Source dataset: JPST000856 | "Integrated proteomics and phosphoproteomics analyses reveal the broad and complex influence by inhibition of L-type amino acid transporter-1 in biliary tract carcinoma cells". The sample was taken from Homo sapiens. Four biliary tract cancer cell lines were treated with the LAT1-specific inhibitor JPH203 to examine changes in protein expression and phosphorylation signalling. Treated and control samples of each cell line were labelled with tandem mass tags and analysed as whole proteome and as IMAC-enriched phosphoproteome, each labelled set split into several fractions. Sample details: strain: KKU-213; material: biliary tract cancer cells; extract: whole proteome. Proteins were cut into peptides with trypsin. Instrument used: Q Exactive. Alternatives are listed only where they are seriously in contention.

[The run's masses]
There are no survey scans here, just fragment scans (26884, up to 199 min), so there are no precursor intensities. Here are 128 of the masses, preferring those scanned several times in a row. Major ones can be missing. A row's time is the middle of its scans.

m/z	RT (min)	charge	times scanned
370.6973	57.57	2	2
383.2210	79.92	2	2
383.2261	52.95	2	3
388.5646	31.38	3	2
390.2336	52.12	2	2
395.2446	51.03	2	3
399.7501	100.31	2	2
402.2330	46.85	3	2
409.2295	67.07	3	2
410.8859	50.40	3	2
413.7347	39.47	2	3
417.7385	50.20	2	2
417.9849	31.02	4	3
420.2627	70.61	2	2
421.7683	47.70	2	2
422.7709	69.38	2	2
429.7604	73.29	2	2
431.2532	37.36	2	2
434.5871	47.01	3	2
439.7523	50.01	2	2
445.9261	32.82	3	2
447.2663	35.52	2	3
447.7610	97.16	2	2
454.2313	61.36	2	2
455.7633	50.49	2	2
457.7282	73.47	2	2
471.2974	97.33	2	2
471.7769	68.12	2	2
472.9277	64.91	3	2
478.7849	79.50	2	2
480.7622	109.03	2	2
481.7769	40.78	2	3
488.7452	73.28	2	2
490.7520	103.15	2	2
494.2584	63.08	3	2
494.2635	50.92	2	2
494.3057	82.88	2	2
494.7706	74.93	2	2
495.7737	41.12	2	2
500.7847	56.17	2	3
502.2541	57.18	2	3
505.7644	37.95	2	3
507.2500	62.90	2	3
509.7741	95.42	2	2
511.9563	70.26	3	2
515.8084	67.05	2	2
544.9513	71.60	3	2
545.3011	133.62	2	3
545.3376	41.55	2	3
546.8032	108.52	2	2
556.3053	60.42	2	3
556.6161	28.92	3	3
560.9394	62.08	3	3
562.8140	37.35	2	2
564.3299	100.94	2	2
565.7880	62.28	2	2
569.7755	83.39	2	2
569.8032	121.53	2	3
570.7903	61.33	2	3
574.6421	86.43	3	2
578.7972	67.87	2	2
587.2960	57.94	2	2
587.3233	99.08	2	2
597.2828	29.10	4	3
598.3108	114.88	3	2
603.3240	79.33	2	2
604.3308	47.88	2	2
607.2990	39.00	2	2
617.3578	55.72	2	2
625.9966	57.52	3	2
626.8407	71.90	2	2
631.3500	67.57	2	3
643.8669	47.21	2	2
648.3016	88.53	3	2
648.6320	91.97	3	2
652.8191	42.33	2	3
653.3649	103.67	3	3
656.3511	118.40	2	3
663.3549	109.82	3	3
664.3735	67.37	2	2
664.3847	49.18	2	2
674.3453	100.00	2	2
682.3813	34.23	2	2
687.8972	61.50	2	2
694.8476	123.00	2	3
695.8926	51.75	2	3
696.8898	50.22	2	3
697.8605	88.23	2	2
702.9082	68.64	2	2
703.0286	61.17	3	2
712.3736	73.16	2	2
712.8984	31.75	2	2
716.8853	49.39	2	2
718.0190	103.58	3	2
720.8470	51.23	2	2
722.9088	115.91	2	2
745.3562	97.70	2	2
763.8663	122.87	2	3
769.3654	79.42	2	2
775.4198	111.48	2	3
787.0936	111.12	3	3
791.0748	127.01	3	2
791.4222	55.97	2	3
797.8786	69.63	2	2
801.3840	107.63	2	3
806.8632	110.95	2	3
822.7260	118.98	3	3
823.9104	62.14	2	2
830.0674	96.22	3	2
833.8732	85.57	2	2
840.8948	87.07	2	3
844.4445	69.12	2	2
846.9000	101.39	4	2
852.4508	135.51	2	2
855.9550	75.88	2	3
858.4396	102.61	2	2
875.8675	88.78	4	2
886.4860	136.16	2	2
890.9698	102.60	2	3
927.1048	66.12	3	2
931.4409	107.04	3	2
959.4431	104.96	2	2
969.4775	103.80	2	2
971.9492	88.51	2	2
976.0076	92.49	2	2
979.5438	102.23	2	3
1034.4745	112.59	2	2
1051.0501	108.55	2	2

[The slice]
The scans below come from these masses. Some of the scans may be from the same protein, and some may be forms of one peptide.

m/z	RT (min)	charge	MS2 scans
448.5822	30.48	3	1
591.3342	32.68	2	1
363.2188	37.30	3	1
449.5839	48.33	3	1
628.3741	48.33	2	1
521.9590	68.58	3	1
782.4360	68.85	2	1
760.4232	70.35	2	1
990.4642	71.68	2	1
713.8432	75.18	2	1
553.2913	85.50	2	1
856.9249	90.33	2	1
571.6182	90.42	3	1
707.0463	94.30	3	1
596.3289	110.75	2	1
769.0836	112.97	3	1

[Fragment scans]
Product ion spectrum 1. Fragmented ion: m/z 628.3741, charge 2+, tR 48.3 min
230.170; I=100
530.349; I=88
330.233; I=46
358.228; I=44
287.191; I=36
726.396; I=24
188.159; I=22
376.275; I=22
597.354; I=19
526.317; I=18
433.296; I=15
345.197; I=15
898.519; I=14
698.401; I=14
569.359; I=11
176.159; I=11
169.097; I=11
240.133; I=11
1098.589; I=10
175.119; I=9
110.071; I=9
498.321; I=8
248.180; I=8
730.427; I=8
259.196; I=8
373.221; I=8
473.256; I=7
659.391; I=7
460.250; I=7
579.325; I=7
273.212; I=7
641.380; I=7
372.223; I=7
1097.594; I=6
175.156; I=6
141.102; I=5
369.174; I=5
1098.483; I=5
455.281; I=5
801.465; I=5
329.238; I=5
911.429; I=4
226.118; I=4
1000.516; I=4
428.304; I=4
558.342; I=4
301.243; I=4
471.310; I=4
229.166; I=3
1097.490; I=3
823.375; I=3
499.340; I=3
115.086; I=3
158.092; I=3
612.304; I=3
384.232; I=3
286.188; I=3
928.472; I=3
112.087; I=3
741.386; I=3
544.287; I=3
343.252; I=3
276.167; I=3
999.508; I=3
Ions assigned:
mz,ion
376.275,y1 +K[TMT6plex]
433.296,y2 +G
530.349,y3 +P
659.391,y4 +E
730.427,y5 +A
801.465,y6 +A
898.519,y7 +P
287.191,b1 +[TMT6plex]-G
358.228,b2 +A
455.281,b3 +P
526.317,b4 +A
597.354,b5 +A
726.396,b6 +E
641.380,y4-H2O
259.196,a1
330.233,a2
498.321,a4
569.359,a5
698.401,a6
141.102,int(AP-CO)
169.097,int(AP)
240.133,int(APA)
369.174,int(PAAE)
230.170,intact tag
Candidate peptides:
1. [TMT6plex]-GAPAAEPGK[TMT6plex] | firm, 99%

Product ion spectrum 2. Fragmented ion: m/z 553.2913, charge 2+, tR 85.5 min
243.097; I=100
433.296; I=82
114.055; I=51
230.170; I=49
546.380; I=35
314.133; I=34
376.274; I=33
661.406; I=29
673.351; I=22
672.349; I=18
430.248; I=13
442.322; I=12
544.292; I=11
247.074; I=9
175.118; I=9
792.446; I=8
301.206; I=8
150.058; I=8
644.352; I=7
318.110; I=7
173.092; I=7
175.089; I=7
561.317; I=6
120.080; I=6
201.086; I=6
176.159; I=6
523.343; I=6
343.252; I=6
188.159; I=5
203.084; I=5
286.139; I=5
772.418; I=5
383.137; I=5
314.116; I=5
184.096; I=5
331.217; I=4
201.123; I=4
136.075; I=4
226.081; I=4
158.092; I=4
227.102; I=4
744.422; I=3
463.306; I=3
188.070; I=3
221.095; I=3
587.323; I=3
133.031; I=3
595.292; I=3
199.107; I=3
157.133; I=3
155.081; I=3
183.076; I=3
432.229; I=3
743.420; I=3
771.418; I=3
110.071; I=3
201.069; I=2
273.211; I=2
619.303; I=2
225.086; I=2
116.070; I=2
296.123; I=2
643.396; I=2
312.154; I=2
Ions assigned:
mz,ion
376.274,y1 +K[TMT6plex]
433.296,y2 +G
546.380,y3 +L
661.406,y4 +D
792.446,y5 +M
114.055,b1 +[Acetyl]-A
243.097,b2 +E
314.133,b3 +A
643.396,y4-H2O
225.086,b2-H2O
296.123,b3-H2O
286.139,a3
173.092,int(EA-CO)
175.089,int(AM-CO)
183.076,int(EA-H2O)
201.086,int(EA)
203.084,int(AM)
247.074,int(MD)
318.110,int(AMD)
230.170,intact tag
Candidate peptides:
1. [Acetyl]-AEAMDLGK[TMT6plex] | firm, 99%

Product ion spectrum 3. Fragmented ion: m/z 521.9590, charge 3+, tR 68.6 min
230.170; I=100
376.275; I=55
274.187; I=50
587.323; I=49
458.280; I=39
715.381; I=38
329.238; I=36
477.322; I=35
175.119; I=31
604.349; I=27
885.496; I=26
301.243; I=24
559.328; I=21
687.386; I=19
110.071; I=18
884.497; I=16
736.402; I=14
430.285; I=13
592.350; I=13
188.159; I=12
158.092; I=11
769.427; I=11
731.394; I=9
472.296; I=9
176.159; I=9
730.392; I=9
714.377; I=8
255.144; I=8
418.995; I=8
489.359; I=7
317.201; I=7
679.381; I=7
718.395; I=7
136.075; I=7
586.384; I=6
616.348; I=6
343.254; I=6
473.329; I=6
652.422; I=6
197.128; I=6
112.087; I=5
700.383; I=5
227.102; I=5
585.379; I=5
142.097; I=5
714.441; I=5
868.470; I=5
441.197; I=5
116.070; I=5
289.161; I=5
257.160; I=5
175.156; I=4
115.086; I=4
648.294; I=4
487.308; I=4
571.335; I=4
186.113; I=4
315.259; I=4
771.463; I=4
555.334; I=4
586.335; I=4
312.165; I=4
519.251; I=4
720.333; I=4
Ions assigned:
mz,ion
376.275,y1 +K[TMT6plex]
477.322,y2 +T
592.350,y3 +D
679.381,y4 +S
736.402,y5 +G
329.238,b1 +[TMT6plex]-V
458.280,b2 +E
587.323,b3 +E
715.381,b4 +Q
718.395,y5-H2O
301.243,a1
430.285,a2
559.328,a3
687.386,a4
230.170,intact tag
Candidate peptides:
1. [TMT6plex]-VEEQLGSDTK[TMT6plex] | firm, 99%

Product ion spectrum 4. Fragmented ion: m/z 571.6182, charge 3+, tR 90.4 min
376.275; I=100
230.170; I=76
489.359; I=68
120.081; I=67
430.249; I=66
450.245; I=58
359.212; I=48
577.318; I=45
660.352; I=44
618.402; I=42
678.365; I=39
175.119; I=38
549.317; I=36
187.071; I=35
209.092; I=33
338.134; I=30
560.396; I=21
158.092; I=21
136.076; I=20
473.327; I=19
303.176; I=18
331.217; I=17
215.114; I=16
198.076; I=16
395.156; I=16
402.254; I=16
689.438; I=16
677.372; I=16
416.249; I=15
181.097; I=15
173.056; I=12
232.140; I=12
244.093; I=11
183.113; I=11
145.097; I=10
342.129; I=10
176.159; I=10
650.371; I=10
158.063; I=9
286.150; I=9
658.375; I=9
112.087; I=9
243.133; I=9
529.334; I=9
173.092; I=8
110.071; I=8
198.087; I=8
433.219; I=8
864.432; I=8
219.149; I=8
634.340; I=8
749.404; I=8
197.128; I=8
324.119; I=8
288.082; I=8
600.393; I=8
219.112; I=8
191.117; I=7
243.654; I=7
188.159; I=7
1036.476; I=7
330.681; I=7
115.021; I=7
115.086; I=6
Ions assigned:
mz,ion
175.119,y1 +R
232.140,y2 +G
303.176,y3 +A
450.245,y4 +F
549.317,y5 +V
677.372,y6 +Q
359.212,b1 +[TMT6plex]-E
430.249,b2 +A
577.318,b3 +F
678.365,b4 +T
749.404,b5 +A
864.432,b6 +D
1036.476,b8 +GD
158.092,y1-NH3
215.114,y2-NH3
286.150,y3-NH3
433.219,y4-NH3
660.352,b4-H2O
331.217,a1
402.254,a2
650.371,a4
145.097,int(TA-CO)
173.056,int(DG)
173.092,int(TA)
187.071,int(AD)
191.117,int(AF-CO)
219.112,int(AF)
244.093,int(DQ)
288.082,int(DGD)
112.087,Imm-R-NH3
120.081,Imm-F
230.170,intact tag
Candidate peptides:
1. [TMT6plex]-EAFTADGDQVFAGR | firm, 99%

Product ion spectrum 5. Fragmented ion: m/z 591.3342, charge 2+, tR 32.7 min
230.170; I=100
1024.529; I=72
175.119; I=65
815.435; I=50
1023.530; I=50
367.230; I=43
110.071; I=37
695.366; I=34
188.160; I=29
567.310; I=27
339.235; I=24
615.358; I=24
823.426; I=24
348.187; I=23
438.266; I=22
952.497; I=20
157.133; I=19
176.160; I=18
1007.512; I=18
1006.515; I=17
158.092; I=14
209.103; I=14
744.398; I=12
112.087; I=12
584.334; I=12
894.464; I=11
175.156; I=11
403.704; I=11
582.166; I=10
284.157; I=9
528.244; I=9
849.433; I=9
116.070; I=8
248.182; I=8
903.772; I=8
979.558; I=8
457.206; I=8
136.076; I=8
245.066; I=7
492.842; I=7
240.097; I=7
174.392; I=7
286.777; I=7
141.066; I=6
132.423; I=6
Ions assigned:
mz,ion
175.119,y1 +R
615.358,y5
744.398,y6 +E
815.435,y7 +A
367.230,b1 +[TMT6plex]-H
438.266,b2 +A
567.310,b3 +E
695.366,b4 +Q
348.187,b4++
823.426,b5 +Q
894.464,b6 +A
158.092,y1-NH3
403.704,b5-NH3++
339.235,a1
457.206,int(AEQQ)
110.071,Imm-H
112.087,Imm-R-NH3
230.170,intact tag
Candidate peptides:
1. [TMT6plex]-HAEQQALR | firm, 99%

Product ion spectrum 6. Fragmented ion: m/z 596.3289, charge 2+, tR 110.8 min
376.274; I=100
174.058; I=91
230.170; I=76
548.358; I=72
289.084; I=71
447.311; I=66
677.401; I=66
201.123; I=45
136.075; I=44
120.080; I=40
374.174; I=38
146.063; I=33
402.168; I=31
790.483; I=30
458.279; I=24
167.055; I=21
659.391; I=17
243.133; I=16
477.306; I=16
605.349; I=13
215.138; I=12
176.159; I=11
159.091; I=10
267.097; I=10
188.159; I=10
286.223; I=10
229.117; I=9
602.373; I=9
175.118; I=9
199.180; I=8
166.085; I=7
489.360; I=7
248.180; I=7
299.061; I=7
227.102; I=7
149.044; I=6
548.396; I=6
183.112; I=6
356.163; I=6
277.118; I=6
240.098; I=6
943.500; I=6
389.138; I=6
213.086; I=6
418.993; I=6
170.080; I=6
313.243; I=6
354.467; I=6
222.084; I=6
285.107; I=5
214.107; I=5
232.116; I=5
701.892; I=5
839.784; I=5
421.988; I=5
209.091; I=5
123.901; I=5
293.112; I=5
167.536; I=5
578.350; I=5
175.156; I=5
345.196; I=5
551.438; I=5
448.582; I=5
Ions assigned:
mz,ion
376.274,y1 +K[TMT6plex]
447.311,y2 +A
548.358,y3 +T
677.401,y4 +E
790.483,y5 +I
174.058,b1 +[Acetyl]-M
289.084,b2 +D
402.168,b3 +I
659.391,y4-H2O
146.063,a1
374.174,a3
201.123,int(DI-CO)
215.138,int(IE-CO)
229.117,int(DI)
243.133,int(IE)
230.170,intact tag
Candidate peptides:
1. [Acetyl]-MDIIETAK[TMT6plex] | firm, 99%

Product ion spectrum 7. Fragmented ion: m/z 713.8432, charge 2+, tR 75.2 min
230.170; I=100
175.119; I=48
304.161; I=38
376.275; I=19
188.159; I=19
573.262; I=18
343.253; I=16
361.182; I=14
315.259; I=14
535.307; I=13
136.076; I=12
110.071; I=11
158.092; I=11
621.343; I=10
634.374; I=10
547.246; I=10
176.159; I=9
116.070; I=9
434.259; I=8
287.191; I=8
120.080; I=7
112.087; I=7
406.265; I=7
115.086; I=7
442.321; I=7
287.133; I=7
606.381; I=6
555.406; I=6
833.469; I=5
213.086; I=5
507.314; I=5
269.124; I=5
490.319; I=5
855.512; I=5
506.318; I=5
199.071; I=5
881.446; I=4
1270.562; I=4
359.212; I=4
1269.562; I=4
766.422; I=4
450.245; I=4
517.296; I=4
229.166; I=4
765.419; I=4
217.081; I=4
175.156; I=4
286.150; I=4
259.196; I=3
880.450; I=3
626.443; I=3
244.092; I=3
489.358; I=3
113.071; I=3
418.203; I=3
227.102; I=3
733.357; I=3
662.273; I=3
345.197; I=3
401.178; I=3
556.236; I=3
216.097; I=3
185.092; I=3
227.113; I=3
Ions assigned:
mz,ion
175.119,y1 +R
304.161,y2 +E
418.203,y3 +N
547.246,y4 +E
662.273,y5 +N[Deamidated]
287.191,b1 +[TMT6plex]-G
434.259,b2 +F
535.307,b3 +T
634.374,b4 +V
765.419,b5 +M
880.450,b6 +N[Deamidated]
158.092,y1-NH3
286.150,y2-H2O
287.133,y2-NH3
401.178,y3-NH3
517.296,b3-H2O
259.196,a1
406.265,a2
507.314,a3
606.381,a4
112.087,Imm-R-NH3
120.080,Imm-F
230.170,intact tag
Candidate peptides:
1. [TMT6plex]-GFTVMN[Deamidated]ENER | firm, 98%

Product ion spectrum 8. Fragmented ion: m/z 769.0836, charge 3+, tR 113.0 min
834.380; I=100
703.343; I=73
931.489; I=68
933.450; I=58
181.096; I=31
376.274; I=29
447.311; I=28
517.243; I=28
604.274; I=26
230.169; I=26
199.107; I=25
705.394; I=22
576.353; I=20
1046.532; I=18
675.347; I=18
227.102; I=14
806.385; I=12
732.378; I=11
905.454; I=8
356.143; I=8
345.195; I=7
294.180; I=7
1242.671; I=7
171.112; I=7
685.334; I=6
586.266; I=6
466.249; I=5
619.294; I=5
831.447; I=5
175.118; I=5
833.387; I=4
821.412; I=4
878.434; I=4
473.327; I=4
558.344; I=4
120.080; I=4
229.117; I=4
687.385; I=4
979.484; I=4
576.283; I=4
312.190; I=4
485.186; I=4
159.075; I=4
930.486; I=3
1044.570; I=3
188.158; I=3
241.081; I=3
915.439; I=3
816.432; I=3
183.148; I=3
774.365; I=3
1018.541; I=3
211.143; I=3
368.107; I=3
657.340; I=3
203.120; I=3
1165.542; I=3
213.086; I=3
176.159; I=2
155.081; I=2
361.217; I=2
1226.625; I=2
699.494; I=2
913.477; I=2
Ions assigned: -
Candidate peptides: no confident match

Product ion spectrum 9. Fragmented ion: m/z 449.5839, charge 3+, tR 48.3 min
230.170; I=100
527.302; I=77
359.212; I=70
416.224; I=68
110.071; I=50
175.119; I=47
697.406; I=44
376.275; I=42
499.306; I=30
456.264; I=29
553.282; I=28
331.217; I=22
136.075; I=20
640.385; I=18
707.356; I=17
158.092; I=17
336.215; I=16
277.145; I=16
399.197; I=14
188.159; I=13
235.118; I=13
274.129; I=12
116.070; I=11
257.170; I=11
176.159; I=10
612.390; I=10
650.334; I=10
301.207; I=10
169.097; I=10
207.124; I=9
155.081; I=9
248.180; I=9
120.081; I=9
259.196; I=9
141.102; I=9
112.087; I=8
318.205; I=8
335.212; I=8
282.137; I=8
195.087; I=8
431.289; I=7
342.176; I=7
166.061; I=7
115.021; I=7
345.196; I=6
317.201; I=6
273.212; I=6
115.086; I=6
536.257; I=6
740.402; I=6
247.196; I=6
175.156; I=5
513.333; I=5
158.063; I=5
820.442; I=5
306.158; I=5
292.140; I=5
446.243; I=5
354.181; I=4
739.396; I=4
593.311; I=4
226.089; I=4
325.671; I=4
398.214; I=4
Ions assigned:
mz,ion
175.119,y1 +R
416.224,y4 +GPS
553.282,y5 +H
277.145,y5++
650.334,y6 +P
325.671,y6++
707.356,y7 +G
354.181,y7++
820.442,y8 +L
446.243,y9++ +A
359.212,b1 +[TMT6plex]-E
456.264,b2 +P
527.302,b3 +A
640.385,b4 +L
697.406,b5 +G
158.092,y1-NH3
342.176,y3-NH3
398.214,y4-H2O
399.197,y4-NH3
536.257,y5-NH3
331.217,a1
499.306,a3
612.390,a4
141.102,int(PA-CO)
155.081,int(GP)
169.097,int(PA)
195.087,int(HG)
207.124,int(PH-CO)
235.118,int(PH)
292.140,int(GPH)
110.071,Imm-H
112.087,Imm-R-NH3
230.170,intact tag
Candidate peptides:
1. [TMT6plex]-EPALGPHGPSR | firm, 99%

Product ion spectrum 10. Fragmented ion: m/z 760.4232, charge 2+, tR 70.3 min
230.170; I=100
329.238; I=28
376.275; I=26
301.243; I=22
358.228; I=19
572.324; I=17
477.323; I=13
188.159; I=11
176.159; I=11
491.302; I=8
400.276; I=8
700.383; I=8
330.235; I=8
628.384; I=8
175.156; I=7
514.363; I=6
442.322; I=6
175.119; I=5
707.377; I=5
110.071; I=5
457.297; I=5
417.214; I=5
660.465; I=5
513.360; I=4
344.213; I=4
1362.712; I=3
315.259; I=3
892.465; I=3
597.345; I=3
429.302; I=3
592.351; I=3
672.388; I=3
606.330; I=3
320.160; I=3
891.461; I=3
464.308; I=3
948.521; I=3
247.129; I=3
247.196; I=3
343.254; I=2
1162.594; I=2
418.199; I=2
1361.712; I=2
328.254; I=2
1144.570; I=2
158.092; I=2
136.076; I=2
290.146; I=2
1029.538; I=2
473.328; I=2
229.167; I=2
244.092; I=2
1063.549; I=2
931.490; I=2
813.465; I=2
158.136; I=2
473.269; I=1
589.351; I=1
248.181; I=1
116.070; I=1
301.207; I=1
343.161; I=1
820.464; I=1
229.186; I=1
Ions assigned:
mz,ion
376.275,y1 +K[TMT6plex]
491.302,y2 +D
606.330,y3 +N[Deamidated]
707.377,y4 +T
820.464,y5 +L
948.521,y6 +Q
1063.549,y7 +D
358.228,b1 +[TMT6plex]-Q
457.297,b2 +V
572.324,b3 +D
700.383,b4 +Q
813.465,b5 +L
1029.538,b7 +TN[Deamidated]
1144.570,b8 +D
931.490,y6-NH3
330.235,a1
429.302,a2
672.388,a4
343.161,int(VDQ)
230.170,intact tag
Candidate peptides:
1. [TMT6plex]-QVDQLTN[Deamidated]DK[TMT6plex] | firm, 99%

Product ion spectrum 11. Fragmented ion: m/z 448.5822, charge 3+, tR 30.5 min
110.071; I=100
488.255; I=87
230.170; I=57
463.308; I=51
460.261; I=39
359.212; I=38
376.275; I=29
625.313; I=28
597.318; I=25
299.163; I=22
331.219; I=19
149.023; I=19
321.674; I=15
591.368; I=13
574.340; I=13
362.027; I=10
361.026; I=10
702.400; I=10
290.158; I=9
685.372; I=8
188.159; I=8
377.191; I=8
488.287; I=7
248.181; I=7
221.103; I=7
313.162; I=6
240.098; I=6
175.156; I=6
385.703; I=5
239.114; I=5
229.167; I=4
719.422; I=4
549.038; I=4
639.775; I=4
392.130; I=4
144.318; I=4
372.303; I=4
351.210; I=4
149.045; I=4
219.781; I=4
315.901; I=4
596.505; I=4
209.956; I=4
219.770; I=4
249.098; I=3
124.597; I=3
Ions assigned:
mz,ion
376.275,y1 +K[TMT6plex]
463.308,y2 +S
591.368,y3 +Q
719.422,y4 +Q
359.212,b1 +[TMT6plex]-E
488.255,b2 +E
625.313,b3 +H
313.162,b3++
377.191,b4++ +Q
574.340,y3-NH3
702.400,y4-NH3
351.210,y4-H2O++
331.219,a1
460.261,a2
597.318,a3
110.071,Imm-H
230.170,intact tag
Candidate peptides:
1. [TMT6plex]-EEHQQSK[TMT6plex] | firm, 99%

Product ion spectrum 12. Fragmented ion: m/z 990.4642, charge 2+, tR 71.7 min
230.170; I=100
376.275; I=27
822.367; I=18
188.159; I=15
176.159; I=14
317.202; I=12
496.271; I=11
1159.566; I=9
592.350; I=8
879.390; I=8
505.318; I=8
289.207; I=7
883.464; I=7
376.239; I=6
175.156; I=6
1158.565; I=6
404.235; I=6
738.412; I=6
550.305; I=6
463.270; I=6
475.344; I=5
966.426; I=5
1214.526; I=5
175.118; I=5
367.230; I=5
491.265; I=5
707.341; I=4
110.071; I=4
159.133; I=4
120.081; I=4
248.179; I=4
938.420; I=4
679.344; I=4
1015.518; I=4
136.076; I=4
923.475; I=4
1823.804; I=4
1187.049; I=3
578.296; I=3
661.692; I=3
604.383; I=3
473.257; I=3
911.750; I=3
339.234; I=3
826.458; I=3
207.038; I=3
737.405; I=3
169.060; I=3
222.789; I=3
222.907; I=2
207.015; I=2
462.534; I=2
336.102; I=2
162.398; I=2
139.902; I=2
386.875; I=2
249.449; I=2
Ions assigned:
mz,ion
376.275,y1 +K[TMT6plex]
505.318,y2 +E
592.350,y3 +S
826.458,y5 +SF
883.464,y6 +G
1158.565,y9 +GSM
317.202,b1 +[TMT6plex]-S
404.235,b2 +S
491.265,b3 +S
578.296,b4 +S
707.341,b5 +E
822.367,b6 +D
879.390,b7 +G
966.426,b8 +S
473.257,b3-H2O
289.207,a1
376.239,a2
463.270,a3
550.305,a4
679.344,a5
938.420,a8
120.081,Imm-F
230.170,intact tag
Candidate peptides:
1. [TMT6plex]-SSSSEDGSMGSFSEK[TMT6plex] | firm, 99%

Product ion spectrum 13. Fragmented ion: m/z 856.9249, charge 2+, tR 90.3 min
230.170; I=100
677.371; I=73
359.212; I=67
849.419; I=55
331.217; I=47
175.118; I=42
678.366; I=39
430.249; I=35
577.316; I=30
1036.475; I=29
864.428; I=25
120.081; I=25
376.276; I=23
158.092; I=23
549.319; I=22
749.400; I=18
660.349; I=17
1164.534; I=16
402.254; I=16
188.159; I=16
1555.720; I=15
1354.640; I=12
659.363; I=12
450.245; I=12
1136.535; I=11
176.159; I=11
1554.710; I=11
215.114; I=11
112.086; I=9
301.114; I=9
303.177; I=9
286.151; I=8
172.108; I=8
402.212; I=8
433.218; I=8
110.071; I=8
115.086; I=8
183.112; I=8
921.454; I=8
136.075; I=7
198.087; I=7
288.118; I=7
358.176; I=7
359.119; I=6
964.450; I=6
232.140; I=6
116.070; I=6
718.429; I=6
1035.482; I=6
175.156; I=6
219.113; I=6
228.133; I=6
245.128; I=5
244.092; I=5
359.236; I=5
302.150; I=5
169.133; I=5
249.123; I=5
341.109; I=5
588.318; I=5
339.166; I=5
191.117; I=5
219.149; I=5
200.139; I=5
The same neutral mass as scan 4, in a different charge state and at about the same time. Shared peaks include scan 4's b5, b6, b8, y1, y2, y3, y4 and y6.
Ions assigned:
mz,ion
175.118,y1 +R
232.140,y2 +G
303.177,y3 +A
450.245,y4 +F
677.371,y6 +QV
849.419,y8 +GD
964.450,y9 +D
1035.482,y10 +A
1136.535,y11 +T
1354.640,y13 +AF
359.212,b1 +[TMT6plex]-E
430.249,b2 +A
577.316,b3 +F
678.366,b4 +T
749.400,b5 +A
864.428,b6 +D
921.454,b7 +G
1036.475,b8 +D
1164.534,b9 +Q
158.092,y1-NH3
215.114,y2-NH3
286.151,y3-NH3
433.218,y4-NH3
660.349,b4-H2O
331.217,a1
402.254,a2
191.117,int(AF-CO)
200.139,int(QV-CO)
219.113,int(AF)
228.133,int(QV)
244.092,int(DQ)
249.123,int(FT)
288.118,int(TAD)
301.114,int(GDQ)
359.119,int(ADGD)
112.086,Imm-R-NH3
120.081,Imm-F
230.170,intact tag
Candidate peptides:
1. [TMT6plex]-EAFTADGDQVFAGR | firm, 99%

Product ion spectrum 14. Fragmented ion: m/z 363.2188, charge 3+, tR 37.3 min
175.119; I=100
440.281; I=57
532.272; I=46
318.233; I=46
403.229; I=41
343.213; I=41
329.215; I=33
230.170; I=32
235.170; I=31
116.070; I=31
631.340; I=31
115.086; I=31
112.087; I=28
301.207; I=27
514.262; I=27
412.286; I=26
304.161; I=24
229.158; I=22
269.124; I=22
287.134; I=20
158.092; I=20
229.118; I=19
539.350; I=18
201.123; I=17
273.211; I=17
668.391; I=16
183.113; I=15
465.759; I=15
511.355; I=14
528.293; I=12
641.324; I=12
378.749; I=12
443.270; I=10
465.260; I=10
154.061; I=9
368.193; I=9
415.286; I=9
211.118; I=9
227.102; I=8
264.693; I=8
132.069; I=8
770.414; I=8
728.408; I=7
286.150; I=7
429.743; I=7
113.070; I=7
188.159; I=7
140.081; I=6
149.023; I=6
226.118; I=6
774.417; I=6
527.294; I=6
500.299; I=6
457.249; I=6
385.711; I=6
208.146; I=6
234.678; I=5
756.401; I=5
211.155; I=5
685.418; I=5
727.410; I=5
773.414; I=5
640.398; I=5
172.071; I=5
Ions assigned:
mz,ion
175.119,y1 +R
304.161,y2 +E
403.229,y3 +V
532.272,y4 +E
631.340,y5 +V
211.118,y5+++
301.207,b1 +[TMT6plex]-A
229.158,b2++ +R
685.418,b4 +VE
343.213,b4++
158.092,y1-NH3
286.150,y2-H2O
287.134,y2-NH3
514.262,y4-H2O
770.414,y6-NH3
385.711,y6-NH3++
440.281,b2-NH3
539.350,b3-NH3
668.391,b4-NH3
273.211,a1
201.123,int(VE-CO)
229.118,int(VE)
112.087,Imm-R-NH3
230.170,intact tag
Candidate peptides:
1. [TMT6plex]-ARVEVER | firm, 99%

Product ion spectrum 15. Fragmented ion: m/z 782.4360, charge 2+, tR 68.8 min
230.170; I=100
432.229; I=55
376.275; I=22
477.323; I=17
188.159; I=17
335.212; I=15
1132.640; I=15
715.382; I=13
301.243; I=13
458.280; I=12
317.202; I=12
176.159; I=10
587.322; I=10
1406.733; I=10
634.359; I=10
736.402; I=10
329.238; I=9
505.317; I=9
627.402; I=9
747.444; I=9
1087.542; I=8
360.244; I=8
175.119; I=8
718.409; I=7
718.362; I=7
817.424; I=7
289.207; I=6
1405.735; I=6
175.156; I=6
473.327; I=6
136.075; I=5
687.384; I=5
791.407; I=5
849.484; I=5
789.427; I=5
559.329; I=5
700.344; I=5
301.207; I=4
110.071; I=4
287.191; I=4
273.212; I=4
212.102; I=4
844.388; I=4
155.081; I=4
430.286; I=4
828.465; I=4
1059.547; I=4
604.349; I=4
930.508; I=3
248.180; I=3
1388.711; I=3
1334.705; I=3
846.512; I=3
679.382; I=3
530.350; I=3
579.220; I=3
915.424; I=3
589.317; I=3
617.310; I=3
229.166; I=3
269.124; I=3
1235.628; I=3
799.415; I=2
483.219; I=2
The same neutral mass as scan 3, at another charge and at about the same time. Shared peaks include that scan's b1, b2, b3, b4, y1, y2, y4 and y5.
Ions assigned:
mz,ion
376.275,y1 +K[TMT6plex]
477.323,y2 +T
679.382,y4 +SD
736.402,y5 +G
849.484,y6 +L
1235.628,y9 +EEQ
329.238,b1 +[TMT6plex]-V
458.280,b2 +E
587.322,b3 +E
715.382,b4 +Q
828.465,b5 +L
1087.542,b8 +GSD
301.243,a1
430.286,a2
559.329,a3
687.384,a4
1059.547,a8
230.170,intact tag
Candidate peptides:
1. [TMT6plex]-VEEQLGSDTK[TMT6plex] | firm, 99%

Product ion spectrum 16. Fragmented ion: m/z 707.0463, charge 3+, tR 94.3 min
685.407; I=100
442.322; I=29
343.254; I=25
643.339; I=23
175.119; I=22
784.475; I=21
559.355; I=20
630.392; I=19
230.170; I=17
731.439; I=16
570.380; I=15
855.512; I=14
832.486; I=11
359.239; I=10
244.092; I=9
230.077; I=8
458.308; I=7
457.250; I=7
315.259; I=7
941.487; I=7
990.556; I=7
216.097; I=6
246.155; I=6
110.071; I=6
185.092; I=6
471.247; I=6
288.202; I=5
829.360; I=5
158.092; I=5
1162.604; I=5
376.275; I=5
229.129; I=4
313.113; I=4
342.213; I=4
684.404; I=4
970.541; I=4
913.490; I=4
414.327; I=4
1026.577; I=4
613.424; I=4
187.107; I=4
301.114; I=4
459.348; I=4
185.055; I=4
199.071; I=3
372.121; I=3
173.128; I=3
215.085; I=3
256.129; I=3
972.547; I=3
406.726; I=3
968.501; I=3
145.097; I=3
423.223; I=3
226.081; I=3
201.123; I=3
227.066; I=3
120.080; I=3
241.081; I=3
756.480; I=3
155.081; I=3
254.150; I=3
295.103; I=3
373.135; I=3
Ions assigned:
mz,ion
175.119,y1 +R
288.202,y2 +I
643.339,y5 +PEE
968.501,y8 +PLD
406.726,b5++
941.487,b6 +E
471.247,b6++
158.092,y1-NH3
913.490,a6
230.170,intact tag
Candidate peptides:
1. [TMT6plex]-RAPEEELPPLDPEEIR | good, 90%

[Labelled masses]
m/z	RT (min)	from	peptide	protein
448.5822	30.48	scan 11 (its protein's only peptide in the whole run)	[TMT6plex]-EEHQQSK[TMT6plex]	KIF14 (rests on one peptide)
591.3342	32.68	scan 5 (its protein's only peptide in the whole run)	[TMT6plex]-HAEQQALR	CARM1 (rests on one peptide)
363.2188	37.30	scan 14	[TMT6plex]-ARVEVER	VIM
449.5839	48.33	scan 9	[TMT6plex]-EPALGPHGPSR	RAVER1
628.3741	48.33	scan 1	[TMT6plex]-GAPAAEPGK[TMT6plex]	IKBIP (or a close relative)
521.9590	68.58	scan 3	[TMT6plex]-VEEQLGSDTK[TMT6plex]	IKBIP
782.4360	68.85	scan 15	[TMT6plex]-VEEQLGSDTK[TMT6plex]	IKBIP
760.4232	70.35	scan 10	[TMT6plex]-QVDQLTN[Deamidated]DK[TMT6plex]	VIM
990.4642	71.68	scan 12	[TMT6plex]-SSSSEDGSMGSFSEK[TMT6plex]	EMC1
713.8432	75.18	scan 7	[TMT6plex]-GFTVMN[Deamidated]ENER	PCYT1A
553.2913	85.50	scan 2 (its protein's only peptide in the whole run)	[Acetyl]-AEAMDLGK[TMT6plex]	TERF2IP (rests on one peptide)
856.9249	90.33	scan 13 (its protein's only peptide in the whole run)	[TMT6plex]-EAFTADGDQVFAGR	SMC6 (rests on one peptide)
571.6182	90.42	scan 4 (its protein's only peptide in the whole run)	[TMT6plex]-EAFTADGDQVFAGR	SMC6 (rests on one peptide)
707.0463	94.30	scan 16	[TMT6plex]-RAPEEELPPLDPEEIR	RAVER1 (or a close relative)
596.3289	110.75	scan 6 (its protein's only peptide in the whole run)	[Acetyl]-MDIIETAK[TMT6plex]	SGMS2 (rests on one peptide)
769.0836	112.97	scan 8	unlabelled	-

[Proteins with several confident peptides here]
- Scans 1, 3 and 15: 2 peptides of Isoform 4 of Inhibitor of nuclear factor kappa-B kinase-interacting protein (IKBIP, Q70UQ0-4). These scans cover residues 14-22 and 227-236 of its 377 residues. 1 of the peptides could also come from a close relative.
- Scans 9 and 16: 2 peptides of Isoform 2 of Ribonucleoprotein PTB-binding 1 (RAVER1, Q8IY67-2). These scans cover residues 30-45 and 603-613 of its 739 residues. 1 of the peptides could also come from a close relative.
- Scans 10 and 14: 2 peptides of Vimentin (VIM, P08670). These scans cover residues 160-175 of its 466 residues.